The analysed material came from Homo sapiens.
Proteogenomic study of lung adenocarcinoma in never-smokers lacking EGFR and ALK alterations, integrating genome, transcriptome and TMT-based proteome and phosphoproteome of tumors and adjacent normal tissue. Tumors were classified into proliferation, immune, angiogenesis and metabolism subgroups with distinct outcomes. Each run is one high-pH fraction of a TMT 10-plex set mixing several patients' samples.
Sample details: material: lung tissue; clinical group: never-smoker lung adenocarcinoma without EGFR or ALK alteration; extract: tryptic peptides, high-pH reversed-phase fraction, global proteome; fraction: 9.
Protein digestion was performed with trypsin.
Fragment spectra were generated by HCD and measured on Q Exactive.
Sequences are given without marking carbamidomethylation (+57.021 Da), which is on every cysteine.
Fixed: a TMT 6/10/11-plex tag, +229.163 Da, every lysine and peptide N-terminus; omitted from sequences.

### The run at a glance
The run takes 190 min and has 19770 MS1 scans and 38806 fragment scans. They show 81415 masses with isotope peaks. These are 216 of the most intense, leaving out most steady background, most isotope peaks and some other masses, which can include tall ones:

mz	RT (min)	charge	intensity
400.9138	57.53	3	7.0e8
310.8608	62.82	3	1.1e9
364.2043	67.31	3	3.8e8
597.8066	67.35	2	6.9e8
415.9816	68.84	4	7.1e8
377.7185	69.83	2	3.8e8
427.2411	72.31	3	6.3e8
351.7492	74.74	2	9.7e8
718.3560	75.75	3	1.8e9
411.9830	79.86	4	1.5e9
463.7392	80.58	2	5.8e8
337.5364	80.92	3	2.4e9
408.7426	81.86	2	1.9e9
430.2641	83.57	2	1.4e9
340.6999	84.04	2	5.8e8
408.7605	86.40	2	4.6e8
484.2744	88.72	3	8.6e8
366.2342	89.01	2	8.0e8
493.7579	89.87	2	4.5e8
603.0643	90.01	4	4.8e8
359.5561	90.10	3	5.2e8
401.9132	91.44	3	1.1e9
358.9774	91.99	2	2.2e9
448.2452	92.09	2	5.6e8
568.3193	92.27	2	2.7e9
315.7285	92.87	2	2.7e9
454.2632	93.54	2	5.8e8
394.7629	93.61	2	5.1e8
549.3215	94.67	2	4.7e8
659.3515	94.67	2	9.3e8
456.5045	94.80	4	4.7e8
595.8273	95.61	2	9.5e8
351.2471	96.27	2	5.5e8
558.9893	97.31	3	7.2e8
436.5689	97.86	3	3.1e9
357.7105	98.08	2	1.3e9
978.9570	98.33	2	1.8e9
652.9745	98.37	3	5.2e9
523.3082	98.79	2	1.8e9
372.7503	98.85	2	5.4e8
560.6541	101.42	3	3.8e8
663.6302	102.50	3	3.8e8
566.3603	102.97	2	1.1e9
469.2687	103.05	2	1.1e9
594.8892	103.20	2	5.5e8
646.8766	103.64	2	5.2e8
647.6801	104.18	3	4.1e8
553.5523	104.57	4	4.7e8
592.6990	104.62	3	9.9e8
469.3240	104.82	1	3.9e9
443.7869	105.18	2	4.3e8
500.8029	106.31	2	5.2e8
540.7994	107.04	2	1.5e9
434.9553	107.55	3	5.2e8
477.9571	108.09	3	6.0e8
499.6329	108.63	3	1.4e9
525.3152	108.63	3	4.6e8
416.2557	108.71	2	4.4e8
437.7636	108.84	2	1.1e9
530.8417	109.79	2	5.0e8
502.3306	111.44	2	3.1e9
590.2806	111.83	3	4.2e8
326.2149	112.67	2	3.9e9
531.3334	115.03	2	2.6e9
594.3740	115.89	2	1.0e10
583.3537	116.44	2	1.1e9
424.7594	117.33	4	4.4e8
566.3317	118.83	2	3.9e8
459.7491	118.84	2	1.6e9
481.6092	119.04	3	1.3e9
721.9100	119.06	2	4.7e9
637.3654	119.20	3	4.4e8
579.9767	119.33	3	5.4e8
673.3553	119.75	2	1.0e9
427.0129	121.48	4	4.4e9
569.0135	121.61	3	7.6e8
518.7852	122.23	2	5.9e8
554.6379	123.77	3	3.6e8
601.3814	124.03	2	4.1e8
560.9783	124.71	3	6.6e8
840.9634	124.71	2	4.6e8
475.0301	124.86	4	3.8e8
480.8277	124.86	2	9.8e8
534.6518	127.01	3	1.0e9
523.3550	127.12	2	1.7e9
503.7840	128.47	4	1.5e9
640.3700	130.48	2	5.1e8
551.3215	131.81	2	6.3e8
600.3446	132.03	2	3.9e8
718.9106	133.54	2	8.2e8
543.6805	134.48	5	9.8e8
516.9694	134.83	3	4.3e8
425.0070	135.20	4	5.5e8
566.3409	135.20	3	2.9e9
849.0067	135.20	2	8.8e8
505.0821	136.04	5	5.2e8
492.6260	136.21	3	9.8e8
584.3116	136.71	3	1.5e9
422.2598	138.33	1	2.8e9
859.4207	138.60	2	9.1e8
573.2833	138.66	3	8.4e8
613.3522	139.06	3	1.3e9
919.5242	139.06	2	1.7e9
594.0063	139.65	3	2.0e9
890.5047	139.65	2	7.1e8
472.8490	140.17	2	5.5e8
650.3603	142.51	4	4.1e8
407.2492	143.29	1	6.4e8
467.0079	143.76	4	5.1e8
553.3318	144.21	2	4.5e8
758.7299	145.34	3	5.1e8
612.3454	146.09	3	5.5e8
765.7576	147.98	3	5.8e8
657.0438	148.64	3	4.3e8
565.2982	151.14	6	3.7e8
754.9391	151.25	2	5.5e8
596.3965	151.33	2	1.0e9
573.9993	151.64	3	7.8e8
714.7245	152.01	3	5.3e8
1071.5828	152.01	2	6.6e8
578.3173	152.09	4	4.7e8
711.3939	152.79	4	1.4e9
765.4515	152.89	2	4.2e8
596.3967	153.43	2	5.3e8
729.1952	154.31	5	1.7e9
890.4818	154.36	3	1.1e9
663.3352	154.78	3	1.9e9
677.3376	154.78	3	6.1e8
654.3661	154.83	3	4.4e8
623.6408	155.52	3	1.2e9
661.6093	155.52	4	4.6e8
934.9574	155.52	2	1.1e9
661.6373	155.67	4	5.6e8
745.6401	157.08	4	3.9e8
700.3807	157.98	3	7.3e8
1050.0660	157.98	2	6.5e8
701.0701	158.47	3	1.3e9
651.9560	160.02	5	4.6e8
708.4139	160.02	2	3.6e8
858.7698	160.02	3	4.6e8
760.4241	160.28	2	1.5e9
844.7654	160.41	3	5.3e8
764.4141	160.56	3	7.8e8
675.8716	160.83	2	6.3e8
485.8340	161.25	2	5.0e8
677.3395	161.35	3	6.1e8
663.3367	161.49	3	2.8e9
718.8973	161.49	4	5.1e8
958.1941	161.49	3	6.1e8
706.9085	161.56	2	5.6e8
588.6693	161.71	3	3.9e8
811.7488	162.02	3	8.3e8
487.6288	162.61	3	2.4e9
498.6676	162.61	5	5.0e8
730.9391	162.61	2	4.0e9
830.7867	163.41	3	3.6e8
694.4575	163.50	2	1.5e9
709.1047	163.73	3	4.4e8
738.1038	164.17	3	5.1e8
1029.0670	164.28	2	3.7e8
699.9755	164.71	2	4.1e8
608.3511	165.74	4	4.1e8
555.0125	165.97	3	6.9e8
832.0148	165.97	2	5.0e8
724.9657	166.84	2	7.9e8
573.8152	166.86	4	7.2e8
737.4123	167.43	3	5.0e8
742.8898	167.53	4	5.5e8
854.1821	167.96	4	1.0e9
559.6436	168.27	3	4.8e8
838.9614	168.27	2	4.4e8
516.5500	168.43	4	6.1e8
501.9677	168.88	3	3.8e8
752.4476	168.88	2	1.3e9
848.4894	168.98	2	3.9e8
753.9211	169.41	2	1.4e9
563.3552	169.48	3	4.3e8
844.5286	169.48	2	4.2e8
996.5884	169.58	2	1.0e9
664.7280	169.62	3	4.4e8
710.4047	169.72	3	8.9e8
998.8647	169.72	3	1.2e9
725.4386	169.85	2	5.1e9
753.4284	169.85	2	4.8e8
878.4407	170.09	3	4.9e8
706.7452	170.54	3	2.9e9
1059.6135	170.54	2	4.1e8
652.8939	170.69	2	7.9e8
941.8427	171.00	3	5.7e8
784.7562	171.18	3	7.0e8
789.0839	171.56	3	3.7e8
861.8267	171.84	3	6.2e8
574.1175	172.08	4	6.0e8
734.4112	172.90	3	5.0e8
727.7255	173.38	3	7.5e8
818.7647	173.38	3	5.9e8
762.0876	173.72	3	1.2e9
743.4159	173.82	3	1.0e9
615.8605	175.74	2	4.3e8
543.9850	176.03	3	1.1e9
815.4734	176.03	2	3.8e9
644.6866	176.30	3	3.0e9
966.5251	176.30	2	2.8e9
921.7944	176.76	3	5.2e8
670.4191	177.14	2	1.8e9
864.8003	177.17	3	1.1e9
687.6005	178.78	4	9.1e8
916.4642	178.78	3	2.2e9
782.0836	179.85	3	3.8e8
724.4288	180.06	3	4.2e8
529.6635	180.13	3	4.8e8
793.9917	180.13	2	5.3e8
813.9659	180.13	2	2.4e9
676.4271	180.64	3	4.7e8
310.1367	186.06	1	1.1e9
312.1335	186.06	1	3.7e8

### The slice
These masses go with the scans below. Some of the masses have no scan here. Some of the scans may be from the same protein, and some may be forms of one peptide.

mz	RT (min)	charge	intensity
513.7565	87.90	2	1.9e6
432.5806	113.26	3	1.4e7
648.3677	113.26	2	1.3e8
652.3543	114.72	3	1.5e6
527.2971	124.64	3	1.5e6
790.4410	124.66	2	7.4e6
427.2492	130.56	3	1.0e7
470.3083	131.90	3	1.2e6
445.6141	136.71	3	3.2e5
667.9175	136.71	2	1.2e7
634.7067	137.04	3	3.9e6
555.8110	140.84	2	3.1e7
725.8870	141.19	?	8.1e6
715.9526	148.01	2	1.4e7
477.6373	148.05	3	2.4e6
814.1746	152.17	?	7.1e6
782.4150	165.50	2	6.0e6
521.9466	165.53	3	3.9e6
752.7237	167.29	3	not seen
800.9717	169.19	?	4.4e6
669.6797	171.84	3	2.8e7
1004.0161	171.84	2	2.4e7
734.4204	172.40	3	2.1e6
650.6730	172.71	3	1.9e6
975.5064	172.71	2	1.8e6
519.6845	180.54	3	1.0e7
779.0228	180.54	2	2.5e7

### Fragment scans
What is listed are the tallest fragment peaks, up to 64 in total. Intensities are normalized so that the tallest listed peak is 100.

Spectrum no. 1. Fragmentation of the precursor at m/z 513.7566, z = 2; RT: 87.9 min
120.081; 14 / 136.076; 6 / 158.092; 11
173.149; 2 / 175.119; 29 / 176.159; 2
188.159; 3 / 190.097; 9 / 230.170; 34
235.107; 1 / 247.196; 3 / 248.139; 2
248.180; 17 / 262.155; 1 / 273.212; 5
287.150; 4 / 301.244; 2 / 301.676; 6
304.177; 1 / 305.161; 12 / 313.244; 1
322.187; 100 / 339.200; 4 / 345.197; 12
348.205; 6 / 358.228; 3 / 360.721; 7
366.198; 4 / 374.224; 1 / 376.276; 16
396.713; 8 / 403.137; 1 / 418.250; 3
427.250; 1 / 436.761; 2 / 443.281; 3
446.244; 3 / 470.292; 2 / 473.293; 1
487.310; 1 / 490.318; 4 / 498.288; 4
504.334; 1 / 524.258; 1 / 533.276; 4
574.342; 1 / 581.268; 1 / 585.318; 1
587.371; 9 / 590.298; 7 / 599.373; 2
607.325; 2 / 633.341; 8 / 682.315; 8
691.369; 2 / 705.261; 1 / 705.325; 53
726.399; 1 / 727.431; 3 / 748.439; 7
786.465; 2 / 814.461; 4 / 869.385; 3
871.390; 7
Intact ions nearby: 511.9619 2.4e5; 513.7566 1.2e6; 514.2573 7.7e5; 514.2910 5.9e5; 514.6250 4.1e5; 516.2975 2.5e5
Peptide: DTSGDFR, confident, 98%
From: Annexin A2 (ANXA2, P07355) (or a close relative)
Fragment matches: 120.081 [F immonium], 158.092 [y1-NH3], 175.119 [y1], 230.170 [whole tag], 304.177 [y2-H2O], 305.161 [y2-NH3], 322.187 [y2], 345.197 [b1], 418.250 [a2], 446.244 [b2], 533.276 [b3], 581.268 [y5], 590.298 [b4], 682.315 [y6], 705.325 [b5]

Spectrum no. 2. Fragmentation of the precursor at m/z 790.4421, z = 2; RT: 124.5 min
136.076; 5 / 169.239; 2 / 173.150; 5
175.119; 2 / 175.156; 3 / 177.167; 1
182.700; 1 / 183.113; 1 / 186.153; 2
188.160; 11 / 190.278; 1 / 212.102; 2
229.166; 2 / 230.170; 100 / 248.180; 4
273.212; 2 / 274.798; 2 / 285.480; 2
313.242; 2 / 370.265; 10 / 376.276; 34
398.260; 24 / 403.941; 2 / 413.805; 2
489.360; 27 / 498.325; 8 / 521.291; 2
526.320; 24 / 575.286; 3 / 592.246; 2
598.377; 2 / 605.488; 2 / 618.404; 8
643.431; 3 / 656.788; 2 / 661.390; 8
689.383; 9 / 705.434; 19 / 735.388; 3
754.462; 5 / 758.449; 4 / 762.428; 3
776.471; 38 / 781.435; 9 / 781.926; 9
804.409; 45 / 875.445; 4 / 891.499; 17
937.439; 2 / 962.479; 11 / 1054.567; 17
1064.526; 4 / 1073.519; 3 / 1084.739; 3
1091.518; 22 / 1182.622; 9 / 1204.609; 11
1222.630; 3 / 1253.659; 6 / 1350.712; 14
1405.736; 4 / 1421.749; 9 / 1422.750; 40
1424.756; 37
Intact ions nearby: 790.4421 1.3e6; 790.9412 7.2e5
Peptide: PAQYDASELK, confident, 99%
From: Annexin A2 (ANXA2, P07355) (or a close relative)
Fragment matches: 136.076 [Y immonium], 230.170 [whole tag], 370.265 [a2], 376.276 [y1], 398.260 [b2], 489.360 [y2], 498.325 [a3], 526.320 [b3], 618.404 [y3], 661.390 [a4], 689.383 [b4], 705.434 [y4], 776.471 [y5], 781.435 [precursor-H2O++], 781.926 [precursor-NH3++], 804.409 [b5], 875.445 [b6], 891.499 [y6], 962.479 [b7], 1054.567 [y7], 1073.519 [b8-H2O], 1091.518 [b8], 1182.622 [y8], 1204.609 [b9], 1253.659 [y9]

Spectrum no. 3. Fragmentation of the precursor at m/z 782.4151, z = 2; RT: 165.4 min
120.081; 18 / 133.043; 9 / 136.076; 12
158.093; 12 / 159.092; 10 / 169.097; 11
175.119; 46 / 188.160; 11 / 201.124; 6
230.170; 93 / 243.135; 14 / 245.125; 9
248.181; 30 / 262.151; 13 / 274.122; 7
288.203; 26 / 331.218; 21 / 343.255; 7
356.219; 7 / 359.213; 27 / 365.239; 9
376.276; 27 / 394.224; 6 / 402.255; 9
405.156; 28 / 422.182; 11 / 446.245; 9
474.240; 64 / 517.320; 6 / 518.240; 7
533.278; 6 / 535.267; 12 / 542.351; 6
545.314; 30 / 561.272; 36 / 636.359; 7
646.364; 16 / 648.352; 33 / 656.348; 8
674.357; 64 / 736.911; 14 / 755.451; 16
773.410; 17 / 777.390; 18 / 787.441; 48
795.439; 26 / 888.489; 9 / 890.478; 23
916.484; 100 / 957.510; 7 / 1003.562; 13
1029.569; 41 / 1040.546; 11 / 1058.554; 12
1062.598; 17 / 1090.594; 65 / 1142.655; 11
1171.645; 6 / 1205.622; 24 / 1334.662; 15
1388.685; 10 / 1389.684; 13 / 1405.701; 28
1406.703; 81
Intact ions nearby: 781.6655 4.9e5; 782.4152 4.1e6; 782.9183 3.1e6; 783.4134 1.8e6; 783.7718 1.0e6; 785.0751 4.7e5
Peptide: EDSLIEIICSR, confident, 99%
From: Annexin A2 (ANXA2, P07355) (or a close relative)
Fragment matches: 133.043 [C(cam) immonium], 158.093 [y1-NH3], 175.119 [y1], 201.124 [int SL], 230.170 [whole tag], 243.135 [int IE], 245.125 [y2-NH3], 262.151 [y2], 274.122 [int IC], 331.218 [a1], 356.219 [int LIE], 359.213 [b1], 405.156 [y3-NH3], 422.182 [y3], 446.245 [a2], 474.240 [b2], 518.240 [y4-NH3], 533.278 [a3], 535.267 [y4], 561.272 [b3], 646.364 [a4], 648.352 [y5], 656.348 [b4-H2O], 674.357 [b4], 773.410 [precursor-H2O++], 777.390 [y6], 787.441 [b5], 888.489 [a6], 890.478 [y7], 916.484 [b6], 1003.562 [y8], 1029.569 [b7], 1090.594 [y9], 1142.655 [b8], 1205.622 [y10]

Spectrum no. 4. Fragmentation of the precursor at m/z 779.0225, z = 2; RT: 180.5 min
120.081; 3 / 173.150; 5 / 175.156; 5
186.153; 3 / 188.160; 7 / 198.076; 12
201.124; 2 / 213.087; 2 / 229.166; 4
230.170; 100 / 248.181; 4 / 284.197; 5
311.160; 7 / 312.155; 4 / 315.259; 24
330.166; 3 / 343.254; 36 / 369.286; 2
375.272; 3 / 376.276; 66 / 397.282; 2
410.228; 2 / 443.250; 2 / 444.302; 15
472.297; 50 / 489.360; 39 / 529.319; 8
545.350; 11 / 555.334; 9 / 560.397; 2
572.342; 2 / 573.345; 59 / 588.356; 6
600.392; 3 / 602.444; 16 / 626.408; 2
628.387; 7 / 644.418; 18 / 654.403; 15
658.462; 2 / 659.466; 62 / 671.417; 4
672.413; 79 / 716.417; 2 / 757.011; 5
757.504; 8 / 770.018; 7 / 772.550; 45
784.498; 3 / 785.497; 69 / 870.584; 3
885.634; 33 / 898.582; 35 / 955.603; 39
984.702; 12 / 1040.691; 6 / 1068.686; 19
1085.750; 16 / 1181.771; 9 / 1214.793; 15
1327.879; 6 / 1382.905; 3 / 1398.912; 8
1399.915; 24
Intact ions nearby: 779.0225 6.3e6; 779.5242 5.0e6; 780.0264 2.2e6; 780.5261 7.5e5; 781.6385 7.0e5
Peptide: LETVILGLLK, confident, 99%
From: Annexin A2 (ANXA2, P07355) (or a close relative)
Fragment matches: 201.124 [int TV], 230.170 [whole tag], 284.197 [int ILG], 312.155 [int ETV-H2O], 315.259 [a1], 330.166 [int ETV], 343.254 [b1], 376.276 [y1], 397.282 [int ILGL], 443.250 [int ETVI], 444.302 [a2], 472.297 [b2], 489.360 [y2], 545.350 [a3], 555.334 [b3-H2O], 573.345 [b3], 602.444 [y3], 644.418 [a4], 654.403 [b4-H2O], 659.466 [y4], 672.413 [b4], 757.504 [a5], 770.018 [precursor-H2O++], 772.550 [y5], 785.497 [b5], 870.584 [a6], 885.634 [y6], 898.582 [b6], 955.603 [b7], 984.702 [y7], 1040.691 [a8], 1068.686 [b8], 1085.750 [y8], 1181.771 [b9], 1214.793 [y9]

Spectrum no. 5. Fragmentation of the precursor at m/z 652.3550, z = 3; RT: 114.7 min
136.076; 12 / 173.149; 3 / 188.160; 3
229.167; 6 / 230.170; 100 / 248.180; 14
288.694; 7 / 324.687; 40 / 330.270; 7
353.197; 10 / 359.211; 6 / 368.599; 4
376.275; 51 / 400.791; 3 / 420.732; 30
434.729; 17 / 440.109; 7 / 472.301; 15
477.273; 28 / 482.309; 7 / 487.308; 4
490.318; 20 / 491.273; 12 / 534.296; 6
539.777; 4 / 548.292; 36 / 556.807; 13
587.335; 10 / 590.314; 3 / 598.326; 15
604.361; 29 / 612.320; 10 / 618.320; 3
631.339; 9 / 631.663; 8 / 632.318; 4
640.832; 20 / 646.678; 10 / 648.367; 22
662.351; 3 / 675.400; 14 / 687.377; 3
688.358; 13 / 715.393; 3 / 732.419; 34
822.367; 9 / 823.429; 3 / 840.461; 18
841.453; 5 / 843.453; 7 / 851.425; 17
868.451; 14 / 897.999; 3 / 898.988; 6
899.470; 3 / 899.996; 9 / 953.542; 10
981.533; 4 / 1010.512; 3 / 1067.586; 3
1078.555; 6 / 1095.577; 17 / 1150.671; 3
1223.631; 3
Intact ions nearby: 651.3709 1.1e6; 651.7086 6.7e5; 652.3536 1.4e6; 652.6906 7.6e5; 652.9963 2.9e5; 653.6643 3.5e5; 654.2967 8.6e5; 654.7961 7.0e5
Peptide: RFDGYLNQGANNK, confident, 99%
From: Long-chain fatty acid transport protein 4 (SLC27A4, Q6P1M0)
Fragment matches: 136.076 [Y immonium], 230.170 [whole tag], 324.687 [b3++], 353.197 [b4++], 376.275 [y1], 434.729 [b5++], 490.318 [y2], 491.273 [b6++], 539.777 [b7-NH3++], 548.292 [b7++], 587.335 [y3-NH3], 604.361 [y3], 612.320 [b8++], 631.339 [b3-NH3], 632.318 [b9-NH3++], 640.832 [b9++], 646.678 [precursor-NH3+++], 648.367 [b3], 675.400 [y4], 687.377 [b4-H2O], 688.358 [b4-NH3], 715.393 [y5-NH3], 732.419 [y5], 840.461 [a5], 843.453 [y6-NH3], 851.425 [b5-NH3], 868.451 [b5], 953.542 [a6], 981.533 [b6], 1067.586 [a7], 1078.555 [b7-NH3], 1095.577 [b7], 1223.631 [b8]

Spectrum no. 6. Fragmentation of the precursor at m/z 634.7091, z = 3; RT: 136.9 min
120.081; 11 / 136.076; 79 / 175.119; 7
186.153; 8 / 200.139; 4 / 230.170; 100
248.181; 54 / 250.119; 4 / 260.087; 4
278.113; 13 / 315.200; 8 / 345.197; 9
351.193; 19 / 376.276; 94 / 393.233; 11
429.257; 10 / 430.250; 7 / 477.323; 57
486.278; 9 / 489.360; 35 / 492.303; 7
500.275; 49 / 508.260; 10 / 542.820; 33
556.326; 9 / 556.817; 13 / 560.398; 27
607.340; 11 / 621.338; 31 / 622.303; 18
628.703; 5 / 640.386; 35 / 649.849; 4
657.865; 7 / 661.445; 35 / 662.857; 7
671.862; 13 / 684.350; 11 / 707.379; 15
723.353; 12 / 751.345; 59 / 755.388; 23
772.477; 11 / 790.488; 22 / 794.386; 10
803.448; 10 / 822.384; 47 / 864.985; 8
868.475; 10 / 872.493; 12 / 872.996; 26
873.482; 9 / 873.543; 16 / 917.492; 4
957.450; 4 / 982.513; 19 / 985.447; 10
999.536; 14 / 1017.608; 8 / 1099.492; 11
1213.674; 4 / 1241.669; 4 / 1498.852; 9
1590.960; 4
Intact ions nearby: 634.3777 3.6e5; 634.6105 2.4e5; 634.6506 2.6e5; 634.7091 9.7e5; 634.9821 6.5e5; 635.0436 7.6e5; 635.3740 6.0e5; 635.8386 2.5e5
Peptide: AERDALNIETAIK, confident, 99%
From: Annexin A2 (ANXA2, P07355) (or a close relative)
Fragment matches: 230.170 [whole tag], 351.193 [b4++], 376.276 [y1], 430.250 [b2], 489.360 [y2], 500.275 [b7++], 556.817 [b8++], 560.398 [y3], 621.338 [b9++], 628.703 [precursor-H2O+++], 661.445 [y4], 662.857 [b10-H2O++], 671.862 [b10++], 684.350 [b4-NH3], 707.379 [b11++], 755.388 [b5-NH3], 772.477 [y5-H2O], 790.488 [y5], 868.475 [b6-NH3], 982.513 [b7-NH3], 999.536 [b7], 1017.608 [y7], 1213.674 [a9], 1241.669 [b9]

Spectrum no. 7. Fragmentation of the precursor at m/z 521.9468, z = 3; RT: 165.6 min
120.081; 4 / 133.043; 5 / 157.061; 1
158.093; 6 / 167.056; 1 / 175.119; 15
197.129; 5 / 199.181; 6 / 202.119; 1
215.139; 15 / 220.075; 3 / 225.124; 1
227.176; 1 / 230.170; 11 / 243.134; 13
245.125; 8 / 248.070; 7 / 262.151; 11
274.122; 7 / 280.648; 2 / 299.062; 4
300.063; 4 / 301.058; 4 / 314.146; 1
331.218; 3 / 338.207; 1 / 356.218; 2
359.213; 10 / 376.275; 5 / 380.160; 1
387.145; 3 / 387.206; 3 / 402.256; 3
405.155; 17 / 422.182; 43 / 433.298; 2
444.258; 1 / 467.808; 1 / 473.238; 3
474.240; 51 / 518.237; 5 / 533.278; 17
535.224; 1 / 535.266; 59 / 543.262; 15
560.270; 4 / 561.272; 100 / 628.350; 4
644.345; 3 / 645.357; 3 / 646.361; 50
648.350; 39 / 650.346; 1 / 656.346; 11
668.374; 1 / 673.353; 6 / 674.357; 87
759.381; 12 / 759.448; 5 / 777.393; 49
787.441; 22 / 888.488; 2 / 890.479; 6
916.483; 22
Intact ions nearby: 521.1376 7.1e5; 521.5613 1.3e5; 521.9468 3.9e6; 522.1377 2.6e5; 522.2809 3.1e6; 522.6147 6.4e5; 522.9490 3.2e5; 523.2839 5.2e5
Same neutral mass as scan 3, at another charge and at about the same time. Recurring here: scan 3's b6, y1, y2, y3, y4, y5, y6 and y7.
Peptide: EDSLIEIICSR, confident, 99%
From: Annexin A2 (ANXA2, P07355) (or a close relative)
Fragment matches: 133.043 [C(cam) immonium], 158.093 [y1-NH3], 175.119 [y1], 199.181 [int LI-CO], 215.139 [int IE-CO], 220.075 [int CS-CO], 225.124 [int IE-H2O], 227.176 [int LI], 230.170 [whole tag], 243.134 [int IE], 245.125 [y2-NH3], 248.070 [int CS], 262.151 [y2], 274.122 [int IC], 331.218 [a1], 338.207 [int LIE-H2O], 356.218 [int LIE], 359.213 [b1], 387.206 [int IIC], 405.155 [y3-NH3], 422.182 [y3], 474.240 [b2], 518.237 [y4-NH3], 533.278 [a3], 535.266 [y4], 543.262 [b3-H2O], 561.272 [b3], 646.361 [a4], 648.350 [y5], 656.346 [b4-H2O], 674.357 [b4], 759.381 [y6-H2O], 759.448 [a5], 777.393 [y6], 787.441 [b5], 888.488 [a6], 890.479 [y7], 916.483 [b6]

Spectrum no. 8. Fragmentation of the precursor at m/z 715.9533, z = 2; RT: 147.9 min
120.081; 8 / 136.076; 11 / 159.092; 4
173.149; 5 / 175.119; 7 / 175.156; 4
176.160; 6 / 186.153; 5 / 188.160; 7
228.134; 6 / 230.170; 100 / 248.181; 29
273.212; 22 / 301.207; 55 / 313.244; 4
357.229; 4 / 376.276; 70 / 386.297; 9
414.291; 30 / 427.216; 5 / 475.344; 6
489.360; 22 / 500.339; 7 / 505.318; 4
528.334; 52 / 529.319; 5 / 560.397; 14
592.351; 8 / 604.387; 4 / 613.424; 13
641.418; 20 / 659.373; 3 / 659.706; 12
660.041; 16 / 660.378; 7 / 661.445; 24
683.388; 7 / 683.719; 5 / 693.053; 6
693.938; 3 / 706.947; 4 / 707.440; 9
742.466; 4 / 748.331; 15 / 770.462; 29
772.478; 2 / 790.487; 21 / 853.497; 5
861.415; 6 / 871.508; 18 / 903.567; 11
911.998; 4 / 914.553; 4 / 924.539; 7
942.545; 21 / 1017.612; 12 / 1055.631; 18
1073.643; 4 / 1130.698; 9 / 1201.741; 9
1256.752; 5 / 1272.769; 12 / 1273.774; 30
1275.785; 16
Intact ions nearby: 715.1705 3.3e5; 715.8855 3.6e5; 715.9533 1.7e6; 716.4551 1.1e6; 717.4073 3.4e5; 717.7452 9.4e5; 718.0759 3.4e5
Relative to scan 6, this peptide measures about 471.21 Da lighter. The peaks in common include scan 6's y1, y2, y3, y4, y5 and y7. Moved by the same mass: scan 6's b7 to 528.334 (b3 here), b9 to 770.462 (b5 here).
Peptide: ALNIETAIK, confident, 99%
From: Annexin A2 (ANXA2, P07355) (or a close relative)
Fragment matches: 228.134 [int LN], 230.170 [whole tag], 273.212 [a1], 301.207 [b1], 376.276 [y1], 386.297 [a2], 414.291 [b2], 489.360 [y2], 500.339 [a3], 528.334 [b3], 560.397 [y3], 613.424 [a4], 641.418 [b4], 661.445 [y4], 706.947 [precursor-H2O++], 707.440 [precursor-NH3++], 742.466 [a5], 770.462 [b5], 772.478 [y5-H2O], 790.487 [y5], 853.497 [b6-H2O], 871.508 [b6], 903.567 [y6], 914.553 [a7], 924.539 [b7-H2O], 942.545 [b7], 1017.612 [y7], 1055.631 [b8], 1130.698 [y8]

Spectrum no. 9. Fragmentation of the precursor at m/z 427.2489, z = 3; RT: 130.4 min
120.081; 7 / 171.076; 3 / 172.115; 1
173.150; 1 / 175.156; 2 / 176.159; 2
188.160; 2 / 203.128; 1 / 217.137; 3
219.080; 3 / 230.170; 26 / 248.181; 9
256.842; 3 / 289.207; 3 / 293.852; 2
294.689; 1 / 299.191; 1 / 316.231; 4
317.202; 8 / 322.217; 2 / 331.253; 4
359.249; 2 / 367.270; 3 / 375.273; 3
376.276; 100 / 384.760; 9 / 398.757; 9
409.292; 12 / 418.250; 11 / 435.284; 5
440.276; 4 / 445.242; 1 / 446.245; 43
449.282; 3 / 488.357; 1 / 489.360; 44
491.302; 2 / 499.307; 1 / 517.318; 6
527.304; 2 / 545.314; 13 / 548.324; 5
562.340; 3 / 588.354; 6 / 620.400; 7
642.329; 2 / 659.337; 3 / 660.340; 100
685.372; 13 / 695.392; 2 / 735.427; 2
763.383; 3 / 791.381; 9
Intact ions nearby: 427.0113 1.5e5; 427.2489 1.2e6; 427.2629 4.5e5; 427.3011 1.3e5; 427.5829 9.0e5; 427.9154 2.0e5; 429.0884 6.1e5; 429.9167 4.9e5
Peptide: SEVDMLK, confident, 99%
From: Annexin A2 (ANXA2, P07355) (or a close relative)
Fragment matches: 230.170 [whole tag], 289.207 [a1], 317.202 [b1], 359.249 [y1-NH3], 376.276 [y1], 418.250 [a2], 446.245 [b2], 489.360 [y2], 517.318 [a3], 527.304 [b3-H2O], 545.314 [b3], 620.400 [y3], 642.329 [b4-H2O], 660.340 [b4], 735.427 [y4], 763.383 [a5], 791.381 [b5]

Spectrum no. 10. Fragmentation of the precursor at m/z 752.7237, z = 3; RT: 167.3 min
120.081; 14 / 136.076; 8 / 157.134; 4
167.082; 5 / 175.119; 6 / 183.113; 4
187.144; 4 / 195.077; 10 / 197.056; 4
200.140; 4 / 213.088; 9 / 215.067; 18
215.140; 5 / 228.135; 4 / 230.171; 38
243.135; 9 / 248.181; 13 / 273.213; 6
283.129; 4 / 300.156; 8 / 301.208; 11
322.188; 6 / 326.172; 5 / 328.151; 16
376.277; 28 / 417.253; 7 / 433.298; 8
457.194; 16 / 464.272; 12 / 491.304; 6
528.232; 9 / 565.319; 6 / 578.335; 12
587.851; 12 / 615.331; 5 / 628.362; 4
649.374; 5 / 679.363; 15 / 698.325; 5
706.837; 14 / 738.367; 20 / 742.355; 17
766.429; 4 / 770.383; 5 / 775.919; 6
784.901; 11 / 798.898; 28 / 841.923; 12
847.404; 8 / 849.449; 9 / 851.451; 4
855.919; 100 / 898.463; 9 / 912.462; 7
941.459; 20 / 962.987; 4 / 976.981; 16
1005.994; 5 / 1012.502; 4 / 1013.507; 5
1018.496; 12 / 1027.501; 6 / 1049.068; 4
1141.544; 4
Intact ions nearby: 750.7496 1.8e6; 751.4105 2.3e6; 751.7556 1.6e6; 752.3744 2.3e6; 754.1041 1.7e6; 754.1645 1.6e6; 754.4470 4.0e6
Peptide: AYTNFDAERDALNIETAI, probable, 90%
From: Annexin A2 (ANXA2, P07355) (or a close relative)
Fragment matches: 120.081 [F immonium], 136.076 [Y immonium], 200.140 [int LN-CO], 215.140 [int IE-CO], 228.135 [int LN], 230.171 [whole tag], 243.135 [int IE], 273.213 [a1], 300.156 [int DAL], 301.208 [b1], 464.272 [b2], 565.319 [b3], 679.363 [b4], 698.325 [b10-NH3++], 706.837 [b10++], 742.355 [b11++], 798.898 [b12++], 847.404 [b13-NH3++], 855.919 [b13++], 912.462 [b14++], 941.459 [b6], 976.981 [b15++], 1012.502 [b7], 1018.496 [b16-H2O++], 1027.501 [b16++], 1141.544 [b8]

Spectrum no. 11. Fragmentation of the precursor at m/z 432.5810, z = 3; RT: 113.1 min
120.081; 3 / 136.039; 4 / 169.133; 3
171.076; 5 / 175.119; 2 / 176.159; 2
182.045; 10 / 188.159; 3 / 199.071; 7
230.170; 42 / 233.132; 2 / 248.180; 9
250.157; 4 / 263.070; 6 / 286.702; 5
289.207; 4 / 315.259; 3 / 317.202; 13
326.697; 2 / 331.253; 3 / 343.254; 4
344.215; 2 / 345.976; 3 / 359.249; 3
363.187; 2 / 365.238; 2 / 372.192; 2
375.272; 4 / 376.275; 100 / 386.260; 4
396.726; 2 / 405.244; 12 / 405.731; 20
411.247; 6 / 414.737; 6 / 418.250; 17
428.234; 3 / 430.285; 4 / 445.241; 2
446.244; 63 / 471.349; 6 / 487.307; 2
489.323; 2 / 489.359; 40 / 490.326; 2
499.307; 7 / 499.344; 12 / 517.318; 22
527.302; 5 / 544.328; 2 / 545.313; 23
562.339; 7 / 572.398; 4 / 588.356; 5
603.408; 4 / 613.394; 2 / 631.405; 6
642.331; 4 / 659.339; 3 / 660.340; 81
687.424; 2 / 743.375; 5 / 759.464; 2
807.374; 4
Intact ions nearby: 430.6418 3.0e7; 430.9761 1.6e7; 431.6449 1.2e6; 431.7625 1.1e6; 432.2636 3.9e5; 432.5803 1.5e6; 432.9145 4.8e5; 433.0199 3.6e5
Relative to scan 9, this peptide measures about 16.00 Da heavier. Recurring here: that scan's b1, b2, b3, b4, y1 and y2. Shifted by that mass: that scan's b5 to 807.374.
Peptide: SEVDM(+15.99)LK, confident, 99%
From: Annexin A2 (ANXA2, P07355) (or a close relative)
Fragment matches: 230.170 [whole tag], 263.070 [int DM(+15.99)], 289.207 [a1], 317.202 [b1], 359.249 [y1-NH3], 376.275 [y1], 411.247 [precursor-CH4SO+++], 418.250 [a2], 428.234 [b2-H2O], 446.244 [b2], 471.349 [y2-H2O], 489.359 [y2], 517.318 [a3], 527.302 [b3-H2O], 545.313 [b3], 572.398 [y3-CH4SO], 642.331 [b4-H2O], 660.340 [b4], 687.424 [y4-CH4SO], 743.375 [b5-CH4SO], 807.374 [b5]

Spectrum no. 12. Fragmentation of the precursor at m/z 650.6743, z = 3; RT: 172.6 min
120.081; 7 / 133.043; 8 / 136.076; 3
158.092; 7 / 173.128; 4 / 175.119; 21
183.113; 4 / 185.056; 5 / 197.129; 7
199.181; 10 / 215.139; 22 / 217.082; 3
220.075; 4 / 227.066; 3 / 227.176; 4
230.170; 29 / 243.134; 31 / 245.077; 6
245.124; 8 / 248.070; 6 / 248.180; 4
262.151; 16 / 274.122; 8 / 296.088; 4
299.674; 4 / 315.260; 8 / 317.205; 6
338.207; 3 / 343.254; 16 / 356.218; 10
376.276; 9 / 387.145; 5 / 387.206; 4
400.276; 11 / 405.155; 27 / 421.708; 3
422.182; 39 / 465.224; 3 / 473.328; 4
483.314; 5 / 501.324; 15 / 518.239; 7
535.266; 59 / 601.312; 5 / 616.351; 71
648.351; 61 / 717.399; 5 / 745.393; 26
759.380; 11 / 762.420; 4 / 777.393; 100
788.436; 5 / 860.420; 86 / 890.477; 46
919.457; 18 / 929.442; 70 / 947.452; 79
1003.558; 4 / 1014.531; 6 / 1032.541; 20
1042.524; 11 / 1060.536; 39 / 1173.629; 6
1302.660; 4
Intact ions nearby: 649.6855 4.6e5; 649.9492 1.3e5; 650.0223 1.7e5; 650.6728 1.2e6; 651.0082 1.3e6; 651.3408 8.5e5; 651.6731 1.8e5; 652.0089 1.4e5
Compared with scan 7, this peptide measures about 386.18 Da heavier. Recurring here: that scan's y1, y2, y3, y4, y5, y6 and y7. Shifted by that mass: that scan's b1 to 745.393 (b5 here), b2 to 860.420 (b6 here), b3 to 947.452 (b7 here), b4 to 1060.536 (b8 here), b5 to 1173.629 (b9 here).
Peptide: LGTDEDSLIEIICSR, confident, 99%
From: Annexin A2 (ANXA2, P07355) (or a close relative)
Fragment matches: 133.043 [C(cam) immonium], 158.092 [y1-NH3], 175.119 [y1], 199.181 [int LI-CO], 215.139 [int IE-CO], 217.082 [int TD], 220.075 [int CS-CO], 227.066 [int DE-H2O], 227.176 [int LI], 230.170 [whole tag], 243.134 [int IE], 245.077 [int DE], 245.124 [y2-NH3], 248.070 [int CS], 262.151 [y2], 274.122 [int IC], 315.260 [a1], 338.207 [int LIE-H2O], 343.254 [b1], 356.218 [int LIE], 387.206 [int IIC], 400.276 [b2], 405.155 [y3-NH3], 422.182 [y3], 473.328 [a3], 483.314 [b3-H2O], 501.324 [b3], 518.239 [y4-NH3], 535.266 [y4], 616.351 [b4], 648.351 [y5], 717.399 [a5], 745.393 [b5], 759.380 [y6-H2O], 777.393 [y6], 860.420 [b6], 890.477 [y7], 919.457 [a7], 929.442 [b7-H2O], 947.452 [b7], 1003.558 [y8], 1032.541 [a8], 1042.524 [b8-H2O], 1060.536 [b8], 1173.629 [b9], 1302.660 [b10]

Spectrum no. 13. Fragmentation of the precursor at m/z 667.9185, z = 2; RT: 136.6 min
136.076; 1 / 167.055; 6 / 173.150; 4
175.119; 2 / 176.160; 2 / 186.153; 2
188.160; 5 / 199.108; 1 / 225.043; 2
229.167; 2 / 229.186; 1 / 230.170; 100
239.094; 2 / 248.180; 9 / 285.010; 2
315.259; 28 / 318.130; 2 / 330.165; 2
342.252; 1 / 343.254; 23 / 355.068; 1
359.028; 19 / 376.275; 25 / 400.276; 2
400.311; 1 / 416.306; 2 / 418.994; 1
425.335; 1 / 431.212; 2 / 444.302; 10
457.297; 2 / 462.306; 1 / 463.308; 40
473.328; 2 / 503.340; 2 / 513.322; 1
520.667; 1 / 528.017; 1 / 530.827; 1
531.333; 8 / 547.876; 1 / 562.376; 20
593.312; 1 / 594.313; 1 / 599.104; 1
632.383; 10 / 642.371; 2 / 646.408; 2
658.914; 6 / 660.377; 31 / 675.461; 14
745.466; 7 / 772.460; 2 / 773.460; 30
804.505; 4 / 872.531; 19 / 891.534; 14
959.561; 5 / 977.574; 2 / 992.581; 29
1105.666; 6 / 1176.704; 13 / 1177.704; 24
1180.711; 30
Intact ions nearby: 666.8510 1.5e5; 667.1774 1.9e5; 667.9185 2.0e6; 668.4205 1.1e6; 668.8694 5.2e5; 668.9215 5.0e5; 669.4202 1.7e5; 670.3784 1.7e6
Peptide: ITSELVSK, confident, 99%
From: Cytoskeleton-associated protein 5 (CKAP5, Q14008)
Fragment matches: 230.170 [whole tag], 315.259 [a1], 318.130 [int TSE], 330.165 [int SEL], 343.254 [b1], 376.275 [y1], 416.306 [a2], 431.212 [int TSEL], 444.302 [b2], 463.308 [y2], 503.340 [a3], 513.322 [b3-H2O], 531.333 [b3], 562.376 [y3], 632.383 [a4], 642.371 [b4-H2O], 658.914 [precursor-H2O++], 660.377 [b4], 675.461 [y4], 745.466 [a5], 773.460 [b5], 804.505 [y5], 872.531 [b6], 891.534 [y6], 959.561 [b7], 992.581 [y7]

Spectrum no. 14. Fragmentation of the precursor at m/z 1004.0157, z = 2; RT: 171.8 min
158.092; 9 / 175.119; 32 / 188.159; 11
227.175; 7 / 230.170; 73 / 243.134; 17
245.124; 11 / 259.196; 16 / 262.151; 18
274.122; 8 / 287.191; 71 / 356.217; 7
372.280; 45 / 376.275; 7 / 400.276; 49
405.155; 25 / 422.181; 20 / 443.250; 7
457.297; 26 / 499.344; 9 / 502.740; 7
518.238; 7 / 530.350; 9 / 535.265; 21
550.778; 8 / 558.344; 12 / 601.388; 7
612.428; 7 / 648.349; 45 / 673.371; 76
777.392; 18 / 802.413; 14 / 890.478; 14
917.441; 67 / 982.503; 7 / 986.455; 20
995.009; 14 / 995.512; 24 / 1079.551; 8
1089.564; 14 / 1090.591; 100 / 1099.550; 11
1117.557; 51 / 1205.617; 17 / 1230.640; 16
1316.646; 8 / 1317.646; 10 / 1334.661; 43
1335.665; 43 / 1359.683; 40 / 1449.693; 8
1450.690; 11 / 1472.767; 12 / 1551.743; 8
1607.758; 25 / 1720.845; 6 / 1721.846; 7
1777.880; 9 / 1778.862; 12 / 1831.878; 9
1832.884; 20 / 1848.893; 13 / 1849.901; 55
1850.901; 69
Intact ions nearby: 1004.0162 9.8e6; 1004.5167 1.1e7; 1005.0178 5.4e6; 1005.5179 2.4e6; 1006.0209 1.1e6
Relative to scan 12, the neutral mass is about 57.02 Da heavier. The peaks in common include scan 12's y1, y2, y3, y4, y5, y6 and y7. Moved by the same mass: scan 12's b1 to 400.276 (b2 here), b2 to 457.297 (b3 here), b3 to 558.344 (b4 here), b4 to 673.371 (b5 here), b5 to 802.413 (b6 here).
Peptide: GLGTDEDSLIEIICSR, confident, 99%
From: Annexin A2 (ANXA2, P07355) (or a close relative)
Fragment matches: 158.092 [y1-NH3], 175.119 [y1], 227.175 [int LI], 230.170 [whole tag], 243.134 [int IE], 245.124 [y2-NH3], 259.196 [a1], 262.151 [y2], 274.122 [int IC], 287.191 [b1], 356.217 [int LIE], 372.280 [a2], 400.276 [b2], 405.155 [y3-NH3], 422.181 [y3], 443.250 [int SLIE], 457.297 [b3], 518.238 [y4-NH3], 530.350 [a4], 535.265 [y4], 558.344 [b4], 648.349 [y5], 673.371 [b5], 777.392 [y6], 802.413 [b6], 890.478 [y7], 917.441 [b7], 986.455 [b8-H2O], 995.009 [precursor-H2O++], 995.512 [precursor-NH3++], 1089.564 [a9], 1090.591 [y9], 1099.550 [b9-H2O], 1117.557 [b9], 1205.617 [y10], 1230.640 [b10], 1316.646 [y11-H2O], 1317.646 [y11-NH3], 1334.661 [y11], 1335.665 [y11 13C], 1359.683 [b11], 1449.693 [y12], 1450.690 [y12 13C], 1472.767 [b12], 1607.758 [y14], 1720.845 [y15], 1721.846 [y15 13C]

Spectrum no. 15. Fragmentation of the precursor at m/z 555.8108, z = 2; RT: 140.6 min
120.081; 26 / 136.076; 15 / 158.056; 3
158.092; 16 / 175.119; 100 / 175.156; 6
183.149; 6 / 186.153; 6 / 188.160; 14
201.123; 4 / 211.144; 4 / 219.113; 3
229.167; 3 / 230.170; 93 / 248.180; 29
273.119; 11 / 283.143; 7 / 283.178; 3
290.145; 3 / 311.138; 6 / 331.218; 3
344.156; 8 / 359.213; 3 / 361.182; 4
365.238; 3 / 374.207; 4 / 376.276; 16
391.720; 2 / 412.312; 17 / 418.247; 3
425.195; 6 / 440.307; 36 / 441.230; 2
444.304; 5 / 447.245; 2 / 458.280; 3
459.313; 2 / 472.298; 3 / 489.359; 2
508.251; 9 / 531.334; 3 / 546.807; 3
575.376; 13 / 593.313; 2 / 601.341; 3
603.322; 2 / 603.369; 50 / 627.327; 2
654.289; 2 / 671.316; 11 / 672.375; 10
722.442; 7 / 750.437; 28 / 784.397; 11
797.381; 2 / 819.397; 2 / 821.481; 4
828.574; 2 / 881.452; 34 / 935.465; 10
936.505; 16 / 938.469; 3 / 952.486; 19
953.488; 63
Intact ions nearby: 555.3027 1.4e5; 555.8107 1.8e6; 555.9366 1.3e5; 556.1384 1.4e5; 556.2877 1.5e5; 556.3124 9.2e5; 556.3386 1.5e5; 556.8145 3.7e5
Peptide: PLYFADR, confident, 99%
From: Annexin A2 (ANXA2, P07355)
Fragment matches: 120.081 [F immonium], 136.076 [Y immonium], 158.092 [y1-NH3], 175.119 [y1], 219.113 [int FA], 230.170 [whole tag], 273.119 [y2-NH3], 283.143 [int YF-CO], 290.145 [y2], 311.138 [int YF], 344.156 [y3-NH3], 361.182 [y3], 412.312 [a2], 440.307 [b2], 508.251 [y4], 546.807 [precursor-H2O++], 575.376 [a3], 603.369 [b3], 654.289 [y5-NH3], 671.316 [y5], 722.442 [a4], 750.437 [b4], 784.397 [y6], 821.481 [b5], 936.505 [b6]

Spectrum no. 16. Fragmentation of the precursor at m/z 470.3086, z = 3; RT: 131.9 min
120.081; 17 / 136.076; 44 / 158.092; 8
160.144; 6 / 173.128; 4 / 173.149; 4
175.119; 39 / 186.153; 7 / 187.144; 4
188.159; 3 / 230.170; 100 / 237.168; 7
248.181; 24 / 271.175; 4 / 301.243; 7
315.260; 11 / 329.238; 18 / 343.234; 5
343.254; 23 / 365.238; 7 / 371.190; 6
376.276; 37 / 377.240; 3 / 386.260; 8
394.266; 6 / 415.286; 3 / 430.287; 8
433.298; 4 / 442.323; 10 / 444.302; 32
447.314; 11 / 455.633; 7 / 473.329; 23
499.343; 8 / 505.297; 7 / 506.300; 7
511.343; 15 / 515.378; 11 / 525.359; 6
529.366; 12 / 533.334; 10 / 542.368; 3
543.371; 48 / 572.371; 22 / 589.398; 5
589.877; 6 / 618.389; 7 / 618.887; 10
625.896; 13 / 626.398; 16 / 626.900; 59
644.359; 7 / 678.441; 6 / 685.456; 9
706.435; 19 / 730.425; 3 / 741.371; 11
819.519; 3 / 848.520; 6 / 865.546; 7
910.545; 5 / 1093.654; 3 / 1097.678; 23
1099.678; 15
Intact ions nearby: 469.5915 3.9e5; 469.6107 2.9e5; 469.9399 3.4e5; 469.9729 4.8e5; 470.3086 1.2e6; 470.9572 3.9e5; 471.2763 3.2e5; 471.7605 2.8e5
Peptide: LTVYLGKR picked at isotope +1, probable, 95%
From: Beta-arrestin-2 (ARRB2, P32121) (or a close relative)
Fragment matches: 136.076 [Y immonium], 158.092 [y1-NH3], 175.119 [y1], 230.170 [whole tag], 315.260 [a1], 343.234 [y4-NH3++], 343.254 [b1], 444.302 [b2], 515.378 [a3], 525.359 [b3-H2O], 533.334 [y7++], 543.371 [b3], 572.371 [y3-NH3], 589.398 [y3], 678.441 [a4], 685.456 [y4-NH3], 706.435 [b4], 819.519 [b5], 848.520 [y5-NH3], 865.546 [y5]

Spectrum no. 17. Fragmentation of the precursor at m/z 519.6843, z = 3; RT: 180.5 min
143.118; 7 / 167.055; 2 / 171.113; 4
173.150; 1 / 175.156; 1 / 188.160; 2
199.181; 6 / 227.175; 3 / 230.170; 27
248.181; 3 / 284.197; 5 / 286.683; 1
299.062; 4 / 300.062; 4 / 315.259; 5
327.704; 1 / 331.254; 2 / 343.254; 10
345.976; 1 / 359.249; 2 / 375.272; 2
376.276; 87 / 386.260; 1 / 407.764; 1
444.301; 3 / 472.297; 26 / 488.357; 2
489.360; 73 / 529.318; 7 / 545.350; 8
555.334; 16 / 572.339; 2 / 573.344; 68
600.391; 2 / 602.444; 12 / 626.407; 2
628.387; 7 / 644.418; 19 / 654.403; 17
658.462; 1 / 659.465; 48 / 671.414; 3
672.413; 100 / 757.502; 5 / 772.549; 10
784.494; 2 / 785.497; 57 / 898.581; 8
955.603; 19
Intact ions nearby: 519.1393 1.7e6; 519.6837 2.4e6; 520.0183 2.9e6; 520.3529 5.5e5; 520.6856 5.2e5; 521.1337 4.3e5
The same neutral mass as scan 4, in a different charge state and at about the same time. Recurring here: scan 4's b5, b6, b7, y1, y2, y3, y4 and y5.
Peptide: LETVILGLLK, confident, 99%
From: Annexin A2 (ANXA2, P07355) (or a close relative)
Fragment matches: 143.118 [int LG-CO], 171.113 [int LG], 199.181 [int IL-CO], 227.175 [int IL], 230.170 [whole tag], 284.197 [int ILG], 315.259 [a1], 343.254 [b1], 359.249 [y1-NH3], 376.276 [y1], 444.301 [a2], 472.297 [b2], 489.360 [y2], 545.350 [a3], 555.334 [b3-H2O], 573.344 [b3], 602.444 [y3], 644.418 [a4], 654.403 [b4-H2O], 659.465 [y4], 672.413 [b4], 757.502 [a5], 772.549 [y5], 785.497 [b5], 898.581 [b6], 955.603 [b7]

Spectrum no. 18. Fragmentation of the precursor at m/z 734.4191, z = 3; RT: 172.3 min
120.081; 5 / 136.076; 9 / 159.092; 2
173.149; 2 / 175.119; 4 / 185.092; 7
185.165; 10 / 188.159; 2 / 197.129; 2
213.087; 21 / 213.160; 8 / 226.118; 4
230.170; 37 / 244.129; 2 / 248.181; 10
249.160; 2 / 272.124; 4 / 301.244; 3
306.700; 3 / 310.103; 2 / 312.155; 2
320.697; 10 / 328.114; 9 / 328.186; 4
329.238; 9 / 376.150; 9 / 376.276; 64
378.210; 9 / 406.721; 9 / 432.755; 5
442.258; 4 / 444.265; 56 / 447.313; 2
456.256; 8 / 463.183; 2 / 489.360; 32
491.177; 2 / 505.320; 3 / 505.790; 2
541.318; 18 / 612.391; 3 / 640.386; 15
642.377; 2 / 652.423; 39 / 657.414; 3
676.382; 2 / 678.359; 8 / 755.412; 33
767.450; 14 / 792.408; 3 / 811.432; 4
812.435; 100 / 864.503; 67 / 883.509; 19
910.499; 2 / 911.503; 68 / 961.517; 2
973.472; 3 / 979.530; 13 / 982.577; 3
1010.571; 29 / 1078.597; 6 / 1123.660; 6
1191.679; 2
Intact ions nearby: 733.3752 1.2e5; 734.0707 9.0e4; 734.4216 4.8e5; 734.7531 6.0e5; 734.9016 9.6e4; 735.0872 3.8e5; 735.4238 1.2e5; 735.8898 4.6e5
Peptide: VDPVDGVVLVDPDYLK, confident, 99%
From: Beta-arrestin-2 (ARRB2, P32121)
Fragment matches: 136.076 [Y immonium], 185.092 [int DP-CO], 185.165 [int VL-CO], 197.129 [int PV], 213.087 [int DP], 213.160 [int VL], 230.170 [whole tag], 272.124 [int VDG], 301.244 [a1], 312.155 [int DPV], 328.114 [int DPD], 328.186 [int LVD], 329.238 [b1], 376.150 [int PDY], 376.276 [y1], 432.755 [y5++], 444.265 [b2], 489.360 [y2], 491.177 [int DPDY], 541.318 [b3], 612.391 [a4], 640.386 [b4], 652.423 [y3], 755.412 [b5], 767.450 [y4], 812.435 [b6], 864.503 [y5], 883.509 [a7], 911.503 [b7], 961.517 [y6-H2O], 979.530 [y6], 982.577 [a8], 1010.571 [b8], 1078.597 [y7], 1123.660 [b9], 1191.679 [y8]

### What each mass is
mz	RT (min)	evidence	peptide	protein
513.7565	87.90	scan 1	DTSGDFR	ANXA2 (or a close relative)
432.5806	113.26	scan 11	SEVDM(+15.99)LK	ANXA2 (or a close relative)
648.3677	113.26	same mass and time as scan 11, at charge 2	SEVDM(+15.99)LK	ANXA2 (or a close relative)
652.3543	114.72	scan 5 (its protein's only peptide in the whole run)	RFDGYLNQGANNK	SLC27A4 (rests on one peptide)
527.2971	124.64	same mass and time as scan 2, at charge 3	PAQYDASELK	ANXA2 (or a close relative)
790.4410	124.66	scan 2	PAQYDASELK	ANXA2 (or a close relative)
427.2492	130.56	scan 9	SEVDMLK	ANXA2 (or a close relative)
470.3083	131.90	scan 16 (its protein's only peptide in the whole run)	LTVYLGKR picked at isotope +1	ARRB2 (or a close relative) (rests on one peptide)
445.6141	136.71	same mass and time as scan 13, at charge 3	ITSELVSK	CKAP5
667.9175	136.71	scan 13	ITSELVSK	CKAP5
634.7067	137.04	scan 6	AERDALNIETAIK	ANXA2 (or a close relative)
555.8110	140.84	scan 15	PLYFADR	ANXA2
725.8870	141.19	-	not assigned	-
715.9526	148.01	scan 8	ALNIETAIK	ANXA2 (or a close relative)
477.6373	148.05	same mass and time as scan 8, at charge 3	ALNIETAIK	ANXA2 (or a close relative)
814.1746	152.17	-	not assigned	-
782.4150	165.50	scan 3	EDSLIEIICSR	ANXA2 (or a close relative)
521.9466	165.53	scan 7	EDSLIEIICSR	ANXA2 (or a close relative)
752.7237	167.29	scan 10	AYTNFDAERDALNIETAI	ANXA2 (or a close relative)
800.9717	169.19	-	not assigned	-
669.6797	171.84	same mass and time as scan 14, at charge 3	GLGTDEDSLIEIICSR	ANXA2 (or a close relative)
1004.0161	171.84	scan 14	GLGTDEDSLIEIICSR	ANXA2 (or a close relative)
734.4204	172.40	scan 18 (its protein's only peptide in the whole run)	VDPVDGVVLVDPDYLK	ARRB2 (rests on one peptide)
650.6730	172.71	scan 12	LGTDEDSLIEIICSR	ANXA2 (or a close relative)
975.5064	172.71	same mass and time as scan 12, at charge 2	LGTDEDSLIEIICSR	ANXA2 (or a close relative)
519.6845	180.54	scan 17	LETVILGLLK	ANXA2 (or a close relative)
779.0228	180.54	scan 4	LETVILGLLK	ANXA2 (or a close relative)

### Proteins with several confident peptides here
- Scans 1, 2, 3, 4, 6, 7, 8, 9, 10, 11, 12, 14, 15 and 17: 11 peptides of Annexin A2 (ANXA2, P07355). These scans cover residues 29-47, 95-104, 106-115, 120-135, 162-168, 267-273 and 296-302 of its 339 residues. 10 of the peptides could also come from a close relative.
- Scans 16 and 18: 2 peptides of Beta-arrestin-2 (ARRB2, P32121). These scans cover residues 19-26 and 35-50 of its 409 residues. 1 of the peptides could also come from a close relative.